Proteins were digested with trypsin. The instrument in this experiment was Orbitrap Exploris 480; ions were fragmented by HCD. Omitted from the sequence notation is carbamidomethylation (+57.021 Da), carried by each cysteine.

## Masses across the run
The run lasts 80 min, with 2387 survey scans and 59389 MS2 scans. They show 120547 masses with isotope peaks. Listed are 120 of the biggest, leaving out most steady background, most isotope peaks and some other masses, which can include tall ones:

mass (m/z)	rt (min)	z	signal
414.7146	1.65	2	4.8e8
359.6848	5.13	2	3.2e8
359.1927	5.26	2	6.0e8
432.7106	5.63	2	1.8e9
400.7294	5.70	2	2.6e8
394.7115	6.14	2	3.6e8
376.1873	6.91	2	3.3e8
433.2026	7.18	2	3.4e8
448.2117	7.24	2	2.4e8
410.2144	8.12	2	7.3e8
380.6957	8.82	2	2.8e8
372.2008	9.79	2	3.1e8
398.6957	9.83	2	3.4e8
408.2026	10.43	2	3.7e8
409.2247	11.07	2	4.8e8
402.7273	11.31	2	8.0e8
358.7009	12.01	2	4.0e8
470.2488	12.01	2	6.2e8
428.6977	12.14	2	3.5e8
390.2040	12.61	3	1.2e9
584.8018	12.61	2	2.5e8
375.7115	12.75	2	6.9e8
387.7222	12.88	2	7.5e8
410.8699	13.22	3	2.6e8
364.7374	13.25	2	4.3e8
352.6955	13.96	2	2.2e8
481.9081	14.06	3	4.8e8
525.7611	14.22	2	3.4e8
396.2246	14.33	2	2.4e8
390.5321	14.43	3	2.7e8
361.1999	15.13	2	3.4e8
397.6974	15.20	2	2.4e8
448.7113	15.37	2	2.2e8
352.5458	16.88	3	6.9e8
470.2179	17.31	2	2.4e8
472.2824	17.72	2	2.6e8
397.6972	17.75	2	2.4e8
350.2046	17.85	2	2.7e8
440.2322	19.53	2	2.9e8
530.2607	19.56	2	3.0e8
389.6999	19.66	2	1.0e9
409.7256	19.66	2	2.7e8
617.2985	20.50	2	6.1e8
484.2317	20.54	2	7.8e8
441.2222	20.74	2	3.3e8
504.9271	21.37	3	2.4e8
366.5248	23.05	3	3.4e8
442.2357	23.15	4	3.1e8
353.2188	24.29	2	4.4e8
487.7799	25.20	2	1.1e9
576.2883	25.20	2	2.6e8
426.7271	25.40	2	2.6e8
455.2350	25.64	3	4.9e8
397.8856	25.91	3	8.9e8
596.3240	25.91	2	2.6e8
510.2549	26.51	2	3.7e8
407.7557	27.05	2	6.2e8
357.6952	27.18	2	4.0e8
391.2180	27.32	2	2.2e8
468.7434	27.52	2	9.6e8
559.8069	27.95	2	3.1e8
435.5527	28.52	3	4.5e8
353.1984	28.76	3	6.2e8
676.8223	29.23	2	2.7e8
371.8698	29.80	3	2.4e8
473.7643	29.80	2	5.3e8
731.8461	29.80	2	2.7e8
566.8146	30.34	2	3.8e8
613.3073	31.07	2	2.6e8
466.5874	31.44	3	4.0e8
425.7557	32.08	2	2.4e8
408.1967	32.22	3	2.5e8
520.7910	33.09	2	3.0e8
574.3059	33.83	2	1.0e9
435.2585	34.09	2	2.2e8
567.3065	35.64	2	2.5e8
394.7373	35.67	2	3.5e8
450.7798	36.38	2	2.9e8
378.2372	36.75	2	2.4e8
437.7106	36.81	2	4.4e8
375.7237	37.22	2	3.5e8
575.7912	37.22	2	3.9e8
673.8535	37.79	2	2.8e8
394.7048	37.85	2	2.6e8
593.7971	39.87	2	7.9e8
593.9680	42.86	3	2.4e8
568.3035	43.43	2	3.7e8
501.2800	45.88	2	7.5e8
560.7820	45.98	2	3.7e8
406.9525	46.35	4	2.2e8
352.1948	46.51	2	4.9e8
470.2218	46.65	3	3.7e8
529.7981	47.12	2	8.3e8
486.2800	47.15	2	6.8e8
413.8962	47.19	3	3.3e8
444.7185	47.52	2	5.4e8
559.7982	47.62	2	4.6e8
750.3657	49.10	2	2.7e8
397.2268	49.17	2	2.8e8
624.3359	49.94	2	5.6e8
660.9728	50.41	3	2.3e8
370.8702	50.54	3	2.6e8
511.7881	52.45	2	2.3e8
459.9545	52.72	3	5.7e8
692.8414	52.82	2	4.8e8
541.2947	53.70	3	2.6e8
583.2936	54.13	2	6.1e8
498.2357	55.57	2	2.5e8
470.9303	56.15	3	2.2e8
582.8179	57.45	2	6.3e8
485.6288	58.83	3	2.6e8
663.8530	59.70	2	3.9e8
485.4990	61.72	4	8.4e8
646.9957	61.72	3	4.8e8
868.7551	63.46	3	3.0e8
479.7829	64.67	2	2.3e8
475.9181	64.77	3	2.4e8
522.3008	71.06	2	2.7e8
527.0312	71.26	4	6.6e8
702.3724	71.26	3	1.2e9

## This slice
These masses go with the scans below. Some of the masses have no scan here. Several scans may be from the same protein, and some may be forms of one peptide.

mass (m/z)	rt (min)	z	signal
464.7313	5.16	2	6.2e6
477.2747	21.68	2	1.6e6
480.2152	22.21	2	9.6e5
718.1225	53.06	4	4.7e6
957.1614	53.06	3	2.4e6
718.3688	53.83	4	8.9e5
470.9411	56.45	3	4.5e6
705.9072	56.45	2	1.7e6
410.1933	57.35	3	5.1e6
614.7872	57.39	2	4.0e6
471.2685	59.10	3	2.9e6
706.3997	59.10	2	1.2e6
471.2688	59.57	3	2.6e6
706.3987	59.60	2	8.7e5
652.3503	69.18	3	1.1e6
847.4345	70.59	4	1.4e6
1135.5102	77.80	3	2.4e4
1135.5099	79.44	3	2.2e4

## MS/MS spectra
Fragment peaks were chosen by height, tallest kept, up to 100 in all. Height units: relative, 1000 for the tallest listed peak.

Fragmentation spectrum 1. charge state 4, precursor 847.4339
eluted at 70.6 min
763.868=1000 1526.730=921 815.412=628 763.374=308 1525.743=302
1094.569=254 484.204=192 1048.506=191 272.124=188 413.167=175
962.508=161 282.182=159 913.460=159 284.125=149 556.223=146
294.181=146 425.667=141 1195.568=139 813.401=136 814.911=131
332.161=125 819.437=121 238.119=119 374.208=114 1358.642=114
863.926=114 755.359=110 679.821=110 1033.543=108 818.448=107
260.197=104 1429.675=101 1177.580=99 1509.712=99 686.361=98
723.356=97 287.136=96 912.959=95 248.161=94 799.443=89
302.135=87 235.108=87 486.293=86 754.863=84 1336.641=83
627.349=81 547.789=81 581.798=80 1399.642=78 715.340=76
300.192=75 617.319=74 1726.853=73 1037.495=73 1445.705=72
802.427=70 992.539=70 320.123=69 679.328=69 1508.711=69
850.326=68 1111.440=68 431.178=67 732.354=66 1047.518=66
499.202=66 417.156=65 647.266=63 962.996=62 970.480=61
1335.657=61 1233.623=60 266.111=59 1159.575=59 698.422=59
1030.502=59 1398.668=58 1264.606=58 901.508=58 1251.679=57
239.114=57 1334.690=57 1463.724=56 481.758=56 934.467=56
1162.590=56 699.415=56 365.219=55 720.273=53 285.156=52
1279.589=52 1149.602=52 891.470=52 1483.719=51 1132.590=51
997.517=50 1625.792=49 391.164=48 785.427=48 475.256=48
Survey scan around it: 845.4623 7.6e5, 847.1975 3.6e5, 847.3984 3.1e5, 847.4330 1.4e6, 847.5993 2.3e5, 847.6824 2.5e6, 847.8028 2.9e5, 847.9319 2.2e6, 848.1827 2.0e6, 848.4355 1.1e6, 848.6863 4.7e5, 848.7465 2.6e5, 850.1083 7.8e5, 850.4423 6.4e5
Interpretation: EIAEAYLGKTVTN(deam)AVVTVPAYFNDSQRQ(deam)ATK
Conf.: 0.40
Competing matches: EIAEAYLGKTVTN(deam)AVVTVPAYFNDSQ(deam)RQATK (0.35)
Ions assigned for the first candidate:
internal AY 235.11
y2 248.16
internal AEA 272.12
internal VVT-H2O 282.18
internal Q(deam)AT-H2O 284.13
internal VVT 300.19
internal Q(deam)AT 302.14
internal PAY 332.16
y11 2+ 679.82
y12 2+ 715.34
y13-H2O 2+ 754.86
y13-NH3 2+ 755.36
y13 2+ 763.87
y14 2+ 813.40
y7 819.44
y15 2+ 863.93
y16 2+ 913.46
y8 934.47
y17 2+ 963.00
y9-H2O 1030.50
y19-NH3 2+ 1047.52
y9 1048.51
y10 1195.57
y11 1358.64
y12 1429.68
y13-H2O 1508.71
y13-NH3 1509.71
y13 1526.73
y14 1625.79
y15 1726.85

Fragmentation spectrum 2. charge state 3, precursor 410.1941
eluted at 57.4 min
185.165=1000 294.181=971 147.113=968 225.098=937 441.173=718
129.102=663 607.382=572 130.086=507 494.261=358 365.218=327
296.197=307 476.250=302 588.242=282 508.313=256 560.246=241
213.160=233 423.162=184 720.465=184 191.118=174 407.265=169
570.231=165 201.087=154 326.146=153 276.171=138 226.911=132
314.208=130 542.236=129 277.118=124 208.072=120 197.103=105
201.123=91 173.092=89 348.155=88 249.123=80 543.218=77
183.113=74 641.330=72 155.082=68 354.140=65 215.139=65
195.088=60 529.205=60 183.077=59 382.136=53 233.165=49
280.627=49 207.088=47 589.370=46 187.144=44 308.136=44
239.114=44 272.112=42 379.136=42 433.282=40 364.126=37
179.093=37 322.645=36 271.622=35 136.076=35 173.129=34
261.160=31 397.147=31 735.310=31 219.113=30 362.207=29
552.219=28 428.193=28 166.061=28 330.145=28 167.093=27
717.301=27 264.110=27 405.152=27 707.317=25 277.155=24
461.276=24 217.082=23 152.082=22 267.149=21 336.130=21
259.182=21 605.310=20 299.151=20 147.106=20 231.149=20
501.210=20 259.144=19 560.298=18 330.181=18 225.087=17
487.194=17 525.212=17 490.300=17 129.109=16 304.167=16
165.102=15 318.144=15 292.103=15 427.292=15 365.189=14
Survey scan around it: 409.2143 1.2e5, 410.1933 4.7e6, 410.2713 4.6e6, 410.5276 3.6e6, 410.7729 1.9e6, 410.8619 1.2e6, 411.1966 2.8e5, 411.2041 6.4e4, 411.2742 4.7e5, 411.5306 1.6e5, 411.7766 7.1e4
Interpretation: AH(ox)TDFFEAFK
Conf.: 0.75
Ions assigned:
y1-H2O 129.10
y1-NH3 130.09
y1 147.11
internal EA-CO 173.09
internal EA-H2O 183.08
y3 2+ 183.11
internal AF-CO 191.12
a2 197.10
internal EA 201.09
b2-H2O 207.09
internal TD 217.08
internal AF 219.11
b2 225.10
internal FE-CO 249.12
y2-H2O 276.17
internal FE 277.12
y2-NH3 277.16
y2 294.18
b3-H2O 308.14
b3 326.15
internal FEA-H2O 330.15
internal FEA 348.16
y3 365.22
b4-H2O 423.16
b4 441.17
y4-H2O 476.25
y4 494.26
a5 560.25
b5-H2O 570.23
b5 588.24
y5 641.33
a6 707.32
b6-H2O 717.30
b6 735.31

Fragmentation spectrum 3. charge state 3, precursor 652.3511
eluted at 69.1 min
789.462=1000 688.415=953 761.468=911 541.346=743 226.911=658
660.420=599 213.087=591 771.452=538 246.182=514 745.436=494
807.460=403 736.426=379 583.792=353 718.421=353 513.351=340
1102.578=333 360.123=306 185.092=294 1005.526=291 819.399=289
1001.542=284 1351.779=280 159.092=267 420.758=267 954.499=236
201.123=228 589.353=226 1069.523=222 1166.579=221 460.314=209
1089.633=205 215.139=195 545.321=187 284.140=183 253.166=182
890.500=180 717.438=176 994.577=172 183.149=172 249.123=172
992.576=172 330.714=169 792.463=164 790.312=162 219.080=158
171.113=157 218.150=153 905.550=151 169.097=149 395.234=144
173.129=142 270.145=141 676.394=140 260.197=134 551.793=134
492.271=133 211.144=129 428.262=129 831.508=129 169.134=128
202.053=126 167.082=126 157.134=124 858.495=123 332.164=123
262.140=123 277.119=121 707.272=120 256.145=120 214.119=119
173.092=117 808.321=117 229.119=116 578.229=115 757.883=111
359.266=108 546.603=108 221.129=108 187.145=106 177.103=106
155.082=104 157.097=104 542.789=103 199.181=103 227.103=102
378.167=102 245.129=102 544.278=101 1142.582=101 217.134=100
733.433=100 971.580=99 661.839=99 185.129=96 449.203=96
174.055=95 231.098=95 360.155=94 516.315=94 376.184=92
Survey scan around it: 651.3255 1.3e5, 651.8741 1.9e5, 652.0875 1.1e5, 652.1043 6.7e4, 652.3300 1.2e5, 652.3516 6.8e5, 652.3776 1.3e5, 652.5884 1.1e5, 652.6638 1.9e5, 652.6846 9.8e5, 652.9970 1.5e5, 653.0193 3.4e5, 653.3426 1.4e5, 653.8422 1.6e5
Interpretation: IRTGLFTPDM(ox)AFETIVK
Conf.: 0.99
Ions assigned:
y2 246.18
b2-NH3 253.17
y3 359.27
internal PDM(ox) 360.12
internal FET-H2O 360.16
internal FET 378.17
b7 2+ 395.23
b4 428.26
internal AFET 449.20
y4 460.31
b9-H2O 2+ 492.27
a5 513.35
b5 541.35
y10-CH4SO 2+ 551.79
internal PDM(ox)AF 578.23
y10 2+ 583.79
y5 589.35
a6 660.42
b6 688.42
internal PDM(ox)AFE 707.27
y6-H2O 718.42
y6 736.43
a7 761.47
b7-H2O 771.45
b7 789.46
y7 807.46
y8-CH4SO 890.50
y8 954.50
b9 1001.54
y9-CH4SO 1005.53
y9 1069.52
y10-CH4SO 1102.58
y10 1166.58

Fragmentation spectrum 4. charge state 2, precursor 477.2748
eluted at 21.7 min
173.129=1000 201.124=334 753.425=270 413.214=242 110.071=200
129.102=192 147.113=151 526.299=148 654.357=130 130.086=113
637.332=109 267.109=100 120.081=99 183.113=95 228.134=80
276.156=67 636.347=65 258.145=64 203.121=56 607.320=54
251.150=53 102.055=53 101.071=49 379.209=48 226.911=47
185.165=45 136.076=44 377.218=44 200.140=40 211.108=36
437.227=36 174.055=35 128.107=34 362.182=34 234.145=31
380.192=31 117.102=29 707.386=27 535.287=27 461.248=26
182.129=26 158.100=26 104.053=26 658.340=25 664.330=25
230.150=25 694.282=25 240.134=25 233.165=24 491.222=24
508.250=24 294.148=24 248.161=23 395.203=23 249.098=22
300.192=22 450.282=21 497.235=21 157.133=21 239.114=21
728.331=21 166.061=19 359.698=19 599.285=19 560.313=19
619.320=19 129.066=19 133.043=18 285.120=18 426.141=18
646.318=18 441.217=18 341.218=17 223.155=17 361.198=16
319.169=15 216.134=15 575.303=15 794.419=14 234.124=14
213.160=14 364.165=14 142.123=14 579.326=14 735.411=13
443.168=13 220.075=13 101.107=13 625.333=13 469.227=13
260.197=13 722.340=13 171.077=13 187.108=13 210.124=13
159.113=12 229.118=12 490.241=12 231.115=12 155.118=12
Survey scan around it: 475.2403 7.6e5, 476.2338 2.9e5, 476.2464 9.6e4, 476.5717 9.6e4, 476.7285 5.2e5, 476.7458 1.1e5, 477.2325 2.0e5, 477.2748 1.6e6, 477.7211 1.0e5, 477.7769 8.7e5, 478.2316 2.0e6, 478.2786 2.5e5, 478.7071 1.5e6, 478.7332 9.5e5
Interpretation: SLVQIHEK
Conf.: 0.30
Competing matches: SIVQIHEK (0.30); SLVQLHEK (0.30)
Ions assigned for the first candidate:
immonium Q 101.07
immonium K 101.11
immonium E 102.06
immonium H 110.07
y1-H2O 129.10
y1-NH3 130.09
y1 147.11
a2 173.13
b2-H2O 183.11
internal LV-CO 185.17
internal VQ-CO 200.14
b2 201.12
internal LV 213.16
internal IH-CO 223.16
internal VQ 228.13
internal HE-CO 239.11
internal HE-H2O 249.10
internal IH 251.15
y2-H2O 258.15
internal HE 267.11
y2 276.16
b3 300.19
y5-NH3 2+ 319.17
internal LVQ 341.22
internal IHE-H2O 362.18
y6 2+ 377.22
internal QIH 379.21
internal IHE 380.19
y3-H2O 395.20
y3 413.21
internal QIHE 508.25
y4 526.30
y5-H2O 636.35
y5-NH3 637.33
y5 654.36
y6-H2O 735.41
y6 753.43

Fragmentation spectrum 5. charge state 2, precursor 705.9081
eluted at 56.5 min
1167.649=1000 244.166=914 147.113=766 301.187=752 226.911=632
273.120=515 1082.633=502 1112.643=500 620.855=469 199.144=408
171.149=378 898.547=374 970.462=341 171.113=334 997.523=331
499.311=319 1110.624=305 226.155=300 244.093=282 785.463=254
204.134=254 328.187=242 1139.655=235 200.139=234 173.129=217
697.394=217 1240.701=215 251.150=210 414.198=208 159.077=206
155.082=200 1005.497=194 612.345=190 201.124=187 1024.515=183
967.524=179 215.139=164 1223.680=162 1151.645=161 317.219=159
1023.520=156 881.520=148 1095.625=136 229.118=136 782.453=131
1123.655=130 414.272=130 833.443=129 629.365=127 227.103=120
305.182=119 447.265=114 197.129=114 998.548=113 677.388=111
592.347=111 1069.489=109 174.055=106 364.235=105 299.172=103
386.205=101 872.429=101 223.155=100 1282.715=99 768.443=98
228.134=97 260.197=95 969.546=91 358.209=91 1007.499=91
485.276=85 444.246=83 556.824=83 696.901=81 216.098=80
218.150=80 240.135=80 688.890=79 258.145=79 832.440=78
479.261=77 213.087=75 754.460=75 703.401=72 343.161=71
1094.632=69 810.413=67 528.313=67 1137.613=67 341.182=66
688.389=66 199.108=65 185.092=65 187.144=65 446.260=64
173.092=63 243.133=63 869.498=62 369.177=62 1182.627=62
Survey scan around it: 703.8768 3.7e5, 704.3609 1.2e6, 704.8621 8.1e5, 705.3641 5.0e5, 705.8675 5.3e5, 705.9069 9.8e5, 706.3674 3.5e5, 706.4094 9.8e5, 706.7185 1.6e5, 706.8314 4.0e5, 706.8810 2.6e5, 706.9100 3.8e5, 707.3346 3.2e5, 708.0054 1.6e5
Interpretation: GLQDVLRTNLGPK
Conf.: 0.99
Ions assigned:
y1 147.11
internal GP 155.08
b2 171.11
internal NL-CO 200.14
internal TN 216.10
y2-H2O 226.16
internal NL 228.13
internal QD 244.09
y2 244.17
b3 299.17
y3 301.19
internal DVL 328.19
internal QDV 343.16
a4 386.21
b4 414.20
y4 414.27
y9 2+ 499.31
y5 528.31
y10 2+ 556.82
y11 2+ 620.86
y6 629.37
prec-H2O 2+ 696.90
prec-NH3 2+ 697.39
a7 754.46
y7-NH3 768.44
b7 782.45
y7 785.46
y8-NH3 881.52
y8 898.55
a10 1082.63
y10-H2O 1094.63
y10-NH3 1095.63
b10 1110.62
y10 1112.64
a11 1139.66
b11 1167.65
y11-NH3 1223.68
y11 1240.70

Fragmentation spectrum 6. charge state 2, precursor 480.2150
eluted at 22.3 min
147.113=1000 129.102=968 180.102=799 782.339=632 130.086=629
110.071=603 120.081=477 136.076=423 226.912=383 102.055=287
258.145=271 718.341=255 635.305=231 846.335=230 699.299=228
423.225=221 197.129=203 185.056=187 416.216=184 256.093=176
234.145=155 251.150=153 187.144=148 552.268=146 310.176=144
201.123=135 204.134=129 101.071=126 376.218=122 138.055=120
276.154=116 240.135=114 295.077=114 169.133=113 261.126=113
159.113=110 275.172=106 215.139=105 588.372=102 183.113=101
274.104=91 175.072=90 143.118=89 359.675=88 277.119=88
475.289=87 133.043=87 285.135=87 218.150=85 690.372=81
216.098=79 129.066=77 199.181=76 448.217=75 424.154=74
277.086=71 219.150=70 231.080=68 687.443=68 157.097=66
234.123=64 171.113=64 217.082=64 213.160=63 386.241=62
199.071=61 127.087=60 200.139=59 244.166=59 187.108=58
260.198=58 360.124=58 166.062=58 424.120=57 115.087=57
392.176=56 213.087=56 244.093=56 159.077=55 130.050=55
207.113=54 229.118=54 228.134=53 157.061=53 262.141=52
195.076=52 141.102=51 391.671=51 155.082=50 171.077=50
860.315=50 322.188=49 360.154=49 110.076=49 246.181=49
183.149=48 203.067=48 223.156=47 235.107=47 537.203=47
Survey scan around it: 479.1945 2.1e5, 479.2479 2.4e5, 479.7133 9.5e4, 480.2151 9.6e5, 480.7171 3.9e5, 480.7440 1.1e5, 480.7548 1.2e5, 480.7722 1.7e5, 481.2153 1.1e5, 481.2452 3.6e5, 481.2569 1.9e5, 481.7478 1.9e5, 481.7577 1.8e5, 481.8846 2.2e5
Interpretation: IM(ox)M(ox)EFEK
Conf.: 0.99
Ions assigned:
immonium E 102.06
immonium F 120.08
y1-H2O 129.10
y1-NH3 130.09
y1 147.11
b2-CH4SO 197.13
y2-H2O 258.15
b2 261.13
y2 276.15
y3 423.23
internal M(ox)M(ox)E 424.12
internal M(ox)EF 424.15
prec-CH4SO 2+ 448.22
b4 537.20
y4 552.27
y5-CH4SO 635.31
y5 699.30
y6-CH4SO 782.34
y6 846.34

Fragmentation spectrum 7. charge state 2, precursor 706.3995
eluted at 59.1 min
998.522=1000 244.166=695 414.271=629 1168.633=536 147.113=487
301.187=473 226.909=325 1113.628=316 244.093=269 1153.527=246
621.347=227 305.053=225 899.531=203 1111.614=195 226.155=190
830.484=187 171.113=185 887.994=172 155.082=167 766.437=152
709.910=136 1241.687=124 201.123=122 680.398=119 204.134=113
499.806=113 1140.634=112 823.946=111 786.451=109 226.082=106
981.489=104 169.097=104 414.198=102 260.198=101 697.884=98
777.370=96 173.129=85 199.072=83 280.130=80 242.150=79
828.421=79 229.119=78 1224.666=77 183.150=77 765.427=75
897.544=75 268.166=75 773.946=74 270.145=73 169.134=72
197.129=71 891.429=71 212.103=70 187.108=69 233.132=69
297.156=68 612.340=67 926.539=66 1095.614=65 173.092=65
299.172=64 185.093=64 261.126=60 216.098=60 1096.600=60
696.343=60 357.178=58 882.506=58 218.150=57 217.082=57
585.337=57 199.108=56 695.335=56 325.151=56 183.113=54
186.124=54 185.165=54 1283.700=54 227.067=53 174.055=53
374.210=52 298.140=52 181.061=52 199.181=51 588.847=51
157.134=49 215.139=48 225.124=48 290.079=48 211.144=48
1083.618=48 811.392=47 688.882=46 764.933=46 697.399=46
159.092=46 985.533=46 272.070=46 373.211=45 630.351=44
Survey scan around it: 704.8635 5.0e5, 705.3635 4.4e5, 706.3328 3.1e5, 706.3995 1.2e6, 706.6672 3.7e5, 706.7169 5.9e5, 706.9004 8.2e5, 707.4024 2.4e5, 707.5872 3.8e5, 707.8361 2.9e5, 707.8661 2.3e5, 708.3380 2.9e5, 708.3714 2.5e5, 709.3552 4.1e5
Relative to scan 5, this peptide measures about 0.98 Da heavier. The peaks in common include that scan's b2, b3, b4, y1, y2, y3 and y4. Shifted by that mass: scan 5's b10 to 1111.61, b11 to 1168.63, y6 to 630.35, y7 to 786.45, y8 to 899.53.
Interpretation: GLQDVLRTN(deam)LGPK
Conf.: 0.99
Ions assigned:
y1 147.11
internal GP 155.08
b2 171.11
internal TN(deam)-H2O 199.07
internal N(deam)L-CO 201.12
internal QD-CO 216.10
internal TN(deam) 217.08
y2-H2O 226.16
internal N(deam)L 229.12
internal LQ 242.15
internal QD 244.09
y2 244.17
internal LGP 268.17
b3 299.17
y3 301.19
internal LQD 357.18
b4 414.20
y4 414.27
y9 2+ 499.81
y6-H2O 612.34
y11 2+ 621.35
y6 630.35
prec-H2O 2+ 697.40
prec-NH3 2+ 697.88
b7-NH3 765.43
y7 786.45
y8-NH3 882.51
y8 899.53
b9 998.52
a10 1083.62
y10-H2O 1095.61
y10-NH3 1096.60
b10 1111.61
y10 1113.63
a11 1140.63
b11 1168.63
y11-NH3 1224.67
y11 1241.69

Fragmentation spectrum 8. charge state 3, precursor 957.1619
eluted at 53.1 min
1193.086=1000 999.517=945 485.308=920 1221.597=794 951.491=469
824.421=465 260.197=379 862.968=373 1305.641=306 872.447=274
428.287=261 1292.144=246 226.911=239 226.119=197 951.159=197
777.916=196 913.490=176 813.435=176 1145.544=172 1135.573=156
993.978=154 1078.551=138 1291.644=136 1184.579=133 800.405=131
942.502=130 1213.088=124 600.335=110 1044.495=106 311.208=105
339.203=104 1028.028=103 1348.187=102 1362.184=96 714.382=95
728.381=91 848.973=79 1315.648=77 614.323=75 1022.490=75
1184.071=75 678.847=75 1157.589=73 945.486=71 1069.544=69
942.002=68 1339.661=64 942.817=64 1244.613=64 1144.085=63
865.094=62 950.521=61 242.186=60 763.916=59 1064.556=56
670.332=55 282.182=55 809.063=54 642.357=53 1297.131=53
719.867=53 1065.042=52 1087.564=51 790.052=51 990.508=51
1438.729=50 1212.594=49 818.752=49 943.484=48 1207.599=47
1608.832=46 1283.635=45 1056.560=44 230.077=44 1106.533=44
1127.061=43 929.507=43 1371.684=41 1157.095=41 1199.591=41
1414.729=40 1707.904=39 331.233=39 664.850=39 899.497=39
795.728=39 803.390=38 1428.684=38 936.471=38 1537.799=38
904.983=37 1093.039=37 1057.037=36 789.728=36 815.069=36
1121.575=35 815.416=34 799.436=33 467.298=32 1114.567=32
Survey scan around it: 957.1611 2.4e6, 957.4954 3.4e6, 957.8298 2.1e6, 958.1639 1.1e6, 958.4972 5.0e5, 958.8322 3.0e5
Interpretation: GIIDSTQVEQRQ(deam)VVAVTGDGTNDGPALK
Conf.: 0.50
Competing matches: GIIDSTQ(deam)VEQRQVVAVTGDGTNDGPALK (0.30); GIIDSTQVEQ(deam)RQVVAVTGDGTNDGPALK (0.15)
Ions assigned for the first candidate:
internal GPA 226.12
internal ND 230.08
y2-H2O 242.19
y2 260.20
internal PAL 282.18
y3 331.23
internal GPAL 339.20
y4 428.29
y5 485.31
y6 600.34
b11 2+ 614.32
b12-NH3 2+ 670.33
b12 2+ 678.85
y7 714.38
b13-NH3 2+ 719.87
b13 2+ 728.38
b14 2+ 777.92
b15 2+ 813.44
y8 815.42
b16 2+ 862.97
y9 872.45
b17-NH3 2+ 904.98
b17 2+ 913.49
b18 2+ 942.00
b18 2+ 13C 942.50
b9 943.48
prec-H2O 3+ 951.16
prec-NH3 3+ 951.49
b19-H2O 2+ 990.51
b19 2+ 999.52
b20 2+ 1028.03
y11 1044.50
b21-H2O 2+ 1069.54
b21 2+ 1078.55
b22-NH3 2+ 1127.06
b22 2+ 1135.57
y12 1145.54
b23-H2O 2+ 1184.07
b23-NH3 2+ 1184.58
b23 2+ 1193.09
b24-H2O 2+ 1212.59
b24-NH3 2+ 1213.09
b24 2+ 1221.60
y13 1244.61
b26-NH3 2+ 1297.13
b26 2+ 1305.64
y14 1315.65
b12-NH3 1339.66
b27 2+ 1362.18
y15 1414.73
b13-NH3 1438.73
b14-NH3 1537.80
b15-NH3 1608.83
b16-NH3 1707.90

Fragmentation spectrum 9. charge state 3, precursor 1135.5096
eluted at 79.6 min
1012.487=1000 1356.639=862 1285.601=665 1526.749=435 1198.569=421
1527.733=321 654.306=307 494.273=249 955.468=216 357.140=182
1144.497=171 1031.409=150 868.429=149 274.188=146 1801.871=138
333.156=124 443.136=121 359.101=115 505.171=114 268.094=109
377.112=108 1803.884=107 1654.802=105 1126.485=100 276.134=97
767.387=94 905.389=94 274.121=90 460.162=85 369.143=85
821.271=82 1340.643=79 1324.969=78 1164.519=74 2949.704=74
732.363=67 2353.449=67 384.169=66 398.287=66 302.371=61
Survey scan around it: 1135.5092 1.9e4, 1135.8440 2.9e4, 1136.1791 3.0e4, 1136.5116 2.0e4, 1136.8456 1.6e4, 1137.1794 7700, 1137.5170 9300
Interpretation: DTCAGDSGGPLICNGQFQGIASWGSTLCGYVR
Conf.: 0.99
Ions assigned:
internal IC 274.12
y2 274.19
internal QF 276.13
internal GQF 333.16
b3-H2O 359.10
b3 377.11
internal CNGQ 460.16
y4 494.27
b5 505.17
y5 654.31
y6 767.39
b9 821.27
y7 868.43
y8 955.47
y9 1012.49
b11 1031.41
b12-H2O 1126.49
b12 1144.50
y10 1198.57
y11 1285.60
y25-H2O 2+ 1340.64
y12 1356.64
y14 1526.75
y15 1654.80
y16 1801.87

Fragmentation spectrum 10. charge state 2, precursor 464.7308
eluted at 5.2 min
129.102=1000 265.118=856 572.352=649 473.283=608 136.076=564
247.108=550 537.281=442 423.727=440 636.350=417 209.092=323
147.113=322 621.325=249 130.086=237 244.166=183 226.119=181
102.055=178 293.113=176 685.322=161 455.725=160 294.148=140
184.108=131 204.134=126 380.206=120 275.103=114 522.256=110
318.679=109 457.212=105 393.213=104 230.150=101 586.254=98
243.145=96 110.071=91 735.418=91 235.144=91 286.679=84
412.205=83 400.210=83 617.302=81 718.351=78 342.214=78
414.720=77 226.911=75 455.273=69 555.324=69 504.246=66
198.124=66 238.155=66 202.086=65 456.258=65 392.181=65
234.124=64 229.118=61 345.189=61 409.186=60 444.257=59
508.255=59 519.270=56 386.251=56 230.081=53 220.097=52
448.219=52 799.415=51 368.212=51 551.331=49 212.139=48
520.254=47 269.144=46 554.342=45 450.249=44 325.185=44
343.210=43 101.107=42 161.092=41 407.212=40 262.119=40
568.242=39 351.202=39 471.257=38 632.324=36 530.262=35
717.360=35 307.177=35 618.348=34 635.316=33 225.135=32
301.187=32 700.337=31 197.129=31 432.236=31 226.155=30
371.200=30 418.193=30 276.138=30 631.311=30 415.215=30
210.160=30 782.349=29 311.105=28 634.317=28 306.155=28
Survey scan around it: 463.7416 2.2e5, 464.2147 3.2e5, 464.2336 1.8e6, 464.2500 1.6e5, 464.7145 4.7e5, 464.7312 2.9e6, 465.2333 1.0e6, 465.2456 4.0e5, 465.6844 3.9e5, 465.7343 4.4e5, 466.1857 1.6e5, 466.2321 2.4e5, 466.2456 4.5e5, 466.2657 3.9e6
Interpretation: EYVSRM(ox)K
Conf.: 0.99
Ions assigned:
immonium K 101.11
a1 102.06
y1-H2O 129.10
y1-NH3 130.09
immonium Y 136.08
y1 147.11
y2-CH4SO 230.15
a2 265.12
y4 2+ 269.14
b2-H2O 275.10
y2-H2O 276.14
y5-CH4SO 2+ 286.68
b2 293.11
y2 294.15
y5 2+ 318.68
internal VSR 343.21
y6-CH4SO 2+ 368.21
y3-CH4SO 386.25
b3 392.18
y6 2+ 400.21
y3-H2O 432.24
y3 450.25
prec-H2O 2+ 455.73
y4-CH4SO 473.28
y4-H2O 519.27
y4-NH3 520.25
y4 537.28
y5-CH4SO 572.35
b5-H2O 617.30
b5 635.32
y5 636.35
b6-CH4SO 718.35
y6-CH4SO 735.42
b6 782.35
y6 799.42

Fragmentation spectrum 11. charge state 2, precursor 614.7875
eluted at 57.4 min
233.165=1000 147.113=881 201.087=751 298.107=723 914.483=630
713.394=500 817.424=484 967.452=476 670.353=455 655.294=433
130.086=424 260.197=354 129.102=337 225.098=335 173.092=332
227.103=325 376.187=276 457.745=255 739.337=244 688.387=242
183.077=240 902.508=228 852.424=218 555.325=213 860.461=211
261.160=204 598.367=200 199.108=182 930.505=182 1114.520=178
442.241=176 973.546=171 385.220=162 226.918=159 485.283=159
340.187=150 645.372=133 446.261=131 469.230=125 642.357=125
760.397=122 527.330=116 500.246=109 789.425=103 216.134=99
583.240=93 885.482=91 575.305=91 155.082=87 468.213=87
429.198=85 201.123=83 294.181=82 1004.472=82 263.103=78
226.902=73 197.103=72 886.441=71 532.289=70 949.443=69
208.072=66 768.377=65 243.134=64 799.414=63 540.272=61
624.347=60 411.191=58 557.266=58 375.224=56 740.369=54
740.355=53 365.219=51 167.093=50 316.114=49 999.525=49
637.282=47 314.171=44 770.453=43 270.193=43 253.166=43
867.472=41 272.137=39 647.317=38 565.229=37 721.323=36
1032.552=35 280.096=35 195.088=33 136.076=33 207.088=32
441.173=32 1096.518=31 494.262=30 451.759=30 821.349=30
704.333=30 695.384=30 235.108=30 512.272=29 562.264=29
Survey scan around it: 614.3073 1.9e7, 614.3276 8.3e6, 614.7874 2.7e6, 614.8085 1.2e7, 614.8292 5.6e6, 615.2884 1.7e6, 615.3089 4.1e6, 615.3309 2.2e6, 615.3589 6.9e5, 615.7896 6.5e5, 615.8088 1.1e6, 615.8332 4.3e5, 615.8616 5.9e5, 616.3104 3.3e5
Interpretation: AH(ox)TDFFEAFK
Conf.: 0.40
Ions assigned:
y1-H2O 129.10
y1-NH3 130.09
y1 147.11
a2 197.10
b2-H2O 207.09
b2 225.10
y2 294.18
y3 365.22
b4 441.17
y4 494.26
y8 1004.47

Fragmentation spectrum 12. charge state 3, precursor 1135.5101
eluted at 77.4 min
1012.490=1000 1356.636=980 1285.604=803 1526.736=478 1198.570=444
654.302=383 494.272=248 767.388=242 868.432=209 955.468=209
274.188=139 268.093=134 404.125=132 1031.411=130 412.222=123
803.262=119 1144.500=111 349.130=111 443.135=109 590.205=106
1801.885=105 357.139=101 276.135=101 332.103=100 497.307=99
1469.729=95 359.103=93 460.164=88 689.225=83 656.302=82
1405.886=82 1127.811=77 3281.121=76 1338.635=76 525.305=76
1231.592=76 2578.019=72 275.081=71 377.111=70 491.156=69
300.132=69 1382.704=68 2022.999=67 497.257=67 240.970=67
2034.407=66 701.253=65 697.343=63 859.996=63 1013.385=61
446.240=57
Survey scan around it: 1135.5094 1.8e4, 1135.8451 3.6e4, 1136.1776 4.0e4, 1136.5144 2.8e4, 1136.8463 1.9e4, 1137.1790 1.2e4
The same precursor as scan 9, but 2 min earlier. The peaks in common include that scan's y7, y8, y9, y10, y11, y12, y14 and y16.
Interpretation: DTCAGDSGGPLICNGQFQGIASWGSTLCGYVR
Conf.: 0.99
Ions assigned:
y2 274.19
internal CN 275.08
internal QF 276.14
internal NGQ 300.13
internal CNG 332.10
b3-H2O 359.10
b3 377.11
internal CAGD 404.13
internal FQGI 446.24
internal CNGQ 460.16
y4 494.27
y5 654.30
b7-H2O 689.23
y6 767.39
b9-H2O 803.26
y7 868.43
y8 955.47
y9 1012.49
b11 1031.41
b12 1144.50
y10 1198.57
y11 1285.60
y12-H2O 1338.64
y12 1356.64
y13 1469.73
y14 1526.74
y16 1801.89

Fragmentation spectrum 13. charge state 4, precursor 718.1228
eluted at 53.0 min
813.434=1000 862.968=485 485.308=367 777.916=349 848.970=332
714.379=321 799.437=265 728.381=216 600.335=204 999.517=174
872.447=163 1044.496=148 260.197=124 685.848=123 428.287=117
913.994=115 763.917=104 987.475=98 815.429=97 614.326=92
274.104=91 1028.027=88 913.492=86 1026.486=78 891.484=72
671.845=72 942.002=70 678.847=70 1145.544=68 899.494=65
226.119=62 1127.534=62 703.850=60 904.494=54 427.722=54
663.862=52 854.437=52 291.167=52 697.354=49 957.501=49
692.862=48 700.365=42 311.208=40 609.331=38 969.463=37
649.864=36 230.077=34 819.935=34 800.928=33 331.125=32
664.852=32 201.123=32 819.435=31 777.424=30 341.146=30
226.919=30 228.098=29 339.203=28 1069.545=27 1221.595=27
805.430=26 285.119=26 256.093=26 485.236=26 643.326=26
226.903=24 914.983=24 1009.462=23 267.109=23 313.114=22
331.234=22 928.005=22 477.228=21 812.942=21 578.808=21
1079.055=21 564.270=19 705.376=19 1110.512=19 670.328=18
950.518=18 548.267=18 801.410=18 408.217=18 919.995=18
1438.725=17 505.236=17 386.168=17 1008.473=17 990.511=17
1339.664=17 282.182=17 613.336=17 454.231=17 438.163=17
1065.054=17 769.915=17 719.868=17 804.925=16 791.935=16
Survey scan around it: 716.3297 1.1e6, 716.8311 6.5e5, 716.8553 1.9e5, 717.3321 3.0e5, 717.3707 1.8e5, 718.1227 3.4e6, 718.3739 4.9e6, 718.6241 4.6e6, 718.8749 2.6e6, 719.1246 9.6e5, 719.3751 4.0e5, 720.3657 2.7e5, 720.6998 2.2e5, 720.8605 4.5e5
Interpretation: GIIDSTQ(deam)VEQRQVVAVTGDGTNDGPALK
Conf.: 0.35
Competing matches: GIIDSTQVEQ(deam)RQVVAVTGDGTNDGPALK (0.30); GIIDSTQVEQRQ(deam)VVAVTGDGTNDGPALK (0.25)
Ions assigned for the first candidate:
internal VT 201.12
internal GPA 226.12
internal ND 230.08
internal TGD-H2O 256.09
y2 260.20
internal TGD 274.10
internal PAL 282.18
internal TND-H2O 313.11
internal TND 331.13
y3 331.23
internal GPAL 339.20
internal DGPA 341.15
y8 2+ 408.22
y9-H2O 2+ 427.72
y4 428.29
y10-H2O 2+ 485.24
y5 485.31
y12-H2O 2+ 564.27
y6 600.34
b12-NH3 2+ 670.33
b12 2+ 678.85
y7-NH3 697.35
y7 714.38
b13-NH3 2+ 719.87
b13 2+ 728.38
b14 2+ 777.92
b15-NH3 2+ 804.93
b15-NH3 2+ 13C 805.43
b15 2+ 813.43
b8 815.43
y9-H2O 854.44
b16 2+ 862.97
y9 872.45
y18 2+ 899.49
b17-H2O 2+ 904.49
b17 2+ 913.49
b17 2+ 13C 913.99
b18 2+ 942.00
y10-H2O 969.46
y10 987.48
b19-H2O 2+ 990.51
b19 2+ 999.52
y11-H2O 1026.49
b20 2+ 1028.03
y11 1044.50
b21-H2O 2+ 1069.55
y12-H2O 1127.53
y12 1145.54
b24 2+ 1221.60
b12-NH3 1339.66
b13-NH3 1438.73

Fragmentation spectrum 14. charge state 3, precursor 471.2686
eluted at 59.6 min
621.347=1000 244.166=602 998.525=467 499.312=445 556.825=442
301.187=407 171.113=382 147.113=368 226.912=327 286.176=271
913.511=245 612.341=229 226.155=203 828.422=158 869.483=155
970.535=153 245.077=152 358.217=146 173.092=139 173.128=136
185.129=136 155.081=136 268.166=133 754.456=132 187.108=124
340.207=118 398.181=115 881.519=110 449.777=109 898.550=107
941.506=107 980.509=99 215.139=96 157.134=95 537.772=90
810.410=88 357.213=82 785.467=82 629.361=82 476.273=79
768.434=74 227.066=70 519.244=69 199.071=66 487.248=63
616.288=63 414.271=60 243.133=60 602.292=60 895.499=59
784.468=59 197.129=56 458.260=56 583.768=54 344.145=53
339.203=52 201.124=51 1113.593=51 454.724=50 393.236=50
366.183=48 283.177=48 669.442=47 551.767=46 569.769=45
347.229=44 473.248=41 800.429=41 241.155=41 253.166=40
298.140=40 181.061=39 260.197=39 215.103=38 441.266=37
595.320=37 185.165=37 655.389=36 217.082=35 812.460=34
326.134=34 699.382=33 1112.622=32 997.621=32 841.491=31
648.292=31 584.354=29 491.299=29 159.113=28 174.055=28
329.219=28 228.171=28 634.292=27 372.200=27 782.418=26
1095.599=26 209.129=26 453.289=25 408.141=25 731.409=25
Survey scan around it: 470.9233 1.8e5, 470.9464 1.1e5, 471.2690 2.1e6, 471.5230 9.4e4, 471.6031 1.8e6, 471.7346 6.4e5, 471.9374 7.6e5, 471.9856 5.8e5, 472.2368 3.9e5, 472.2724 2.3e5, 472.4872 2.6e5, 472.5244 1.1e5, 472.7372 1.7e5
Same neutral mass as scan 7, at another charge and at about the same time. A modification may sit on another residue here, which would move the fragments between the two sites. The peaks in common include that scan's b2, b9, y1, y2, y3, y4 and y11 2+.
Interpretation: GLQ(deam)DVLRTNLGPK
Conf.: 0.99
Ions assigned:
y1 147.11
internal GP 155.08
b2 171.11
internal DV-CO 187.11
internal DV 215.10
internal LQ(deam)-CO 215.14
internal Q(deam)D-CO 217.08
y2-H2O 226.16
internal LQ(deam) 243.13
y2 244.17
internal Q(deam)D 245.08
internal LGP 268.17
y3-H2O 283.18
y3 301.19
internal Q(deam)DV 344.15
internal RTN 372.20
y7 2+ 393.24
y4 414.27
y8-NH3 2+ 441.27
y8 2+ 449.78
y9 2+ 499.31
y10 2+ 556.83
y6-NH3 612.34
y11 2+ 621.35
y6 629.36
y7-NH3 768.43
y7 785.47
y8-NH3 881.52
y8 898.55
a9 970.54
b9-H2O 980.51
y9 997.62
b9 998.53

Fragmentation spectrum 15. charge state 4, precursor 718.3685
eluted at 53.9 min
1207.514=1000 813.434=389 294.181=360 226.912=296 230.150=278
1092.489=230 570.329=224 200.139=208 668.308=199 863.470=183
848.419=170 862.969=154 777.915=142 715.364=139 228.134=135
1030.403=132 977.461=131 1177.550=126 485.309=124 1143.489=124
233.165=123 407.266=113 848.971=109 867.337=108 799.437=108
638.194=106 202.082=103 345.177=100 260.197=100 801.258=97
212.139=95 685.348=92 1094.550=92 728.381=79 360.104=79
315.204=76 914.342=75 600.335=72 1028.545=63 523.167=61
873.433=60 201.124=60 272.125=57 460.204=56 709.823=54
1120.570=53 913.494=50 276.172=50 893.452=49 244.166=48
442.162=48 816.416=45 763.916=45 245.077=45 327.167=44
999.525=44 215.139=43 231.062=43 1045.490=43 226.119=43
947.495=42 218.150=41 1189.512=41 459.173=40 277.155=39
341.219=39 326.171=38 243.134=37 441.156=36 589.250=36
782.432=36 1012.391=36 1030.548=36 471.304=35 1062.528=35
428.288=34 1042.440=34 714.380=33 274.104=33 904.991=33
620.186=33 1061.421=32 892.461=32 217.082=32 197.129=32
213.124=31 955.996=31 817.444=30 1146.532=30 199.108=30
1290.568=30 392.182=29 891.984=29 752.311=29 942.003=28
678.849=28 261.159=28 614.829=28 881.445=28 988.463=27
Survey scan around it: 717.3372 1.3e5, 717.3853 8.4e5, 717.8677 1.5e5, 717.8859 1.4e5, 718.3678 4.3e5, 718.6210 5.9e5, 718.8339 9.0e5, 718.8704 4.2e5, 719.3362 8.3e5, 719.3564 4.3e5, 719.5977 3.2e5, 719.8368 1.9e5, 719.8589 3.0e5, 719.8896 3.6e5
Interpretation: GIIDSTQ(deam)VEQRQVVAVTGDGTN(deam)DGPALK
Conf.: 0.40
Competing matches: GIIDSTQVEQRQ(deam)VVAVTGDGTN(deam)DGPALK (0.25); GIIDSTQVEQ(deam)RQVVAVTGDGTN(deam)DGPALK (0.25)
Ions assigned for the first candidate:
y2 260.20
y4 428.29
y5 485.31
y6 600.34
b12 2+ 678.85
y7 715.36
b13 2+ 728.38
b14 2+ 777.92
b15 2+ 813.43
y8 816.42
b16 2+ 862.97
b16 2+ 13C 863.47
y9 873.43
b17-NH3 2+ 904.99
b17 2+ 913.49
b18 2+ 942.00
y10 988.46
b19 2+ 999.53
y20 2+ 1028.55
y11 1045.49
y12 1146.53

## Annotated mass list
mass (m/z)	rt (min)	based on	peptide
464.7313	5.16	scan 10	EYVSRM(ox)K
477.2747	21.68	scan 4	SLVQIHEK (I or L uncertain)
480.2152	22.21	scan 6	IM(ox)M(ox)EFEK
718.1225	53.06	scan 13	GIIDSTQ(deam)VEQRQVVAVTGDGTNDGPALK (site uncertain)
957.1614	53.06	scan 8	GIIDSTQVEQRQ(deam)VVAVTGDGTNDGPALK (site uncertain)
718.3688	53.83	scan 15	GIIDSTQ(deam)VEQRQVVAVTGDGTN(deam)DGPALK (site uncertain)
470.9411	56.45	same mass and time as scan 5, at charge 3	GLQDVLRTNLGPK
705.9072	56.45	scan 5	GLQDVLRTNLGPK
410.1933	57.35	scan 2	AH(ox)TDFFEAFK (uncertain)
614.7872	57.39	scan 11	AH(ox)TDFFEAFK (only a guess)
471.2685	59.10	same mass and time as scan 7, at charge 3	GLQDVLRTN(deam)LGPK
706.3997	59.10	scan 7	GLQDVLRTN(deam)LGPK
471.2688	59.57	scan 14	GLQ(deam)DVLRTNLGPK
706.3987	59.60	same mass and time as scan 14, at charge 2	GLQ(deam)DVLRTNLGPK
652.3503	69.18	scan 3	IRTGLFTPDM(ox)AFETIVK
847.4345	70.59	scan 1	EIAEAYLGKTVTN(deam)AVVTVPAYFNDSQRQ(deam)ATK (only a guess)
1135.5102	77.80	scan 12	DTCAGDSGGPLICNGQFQGIASWGSTLCGYVR
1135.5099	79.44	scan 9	DTCAGDSGGPLICNGQFQGIASWGSTLCGYVR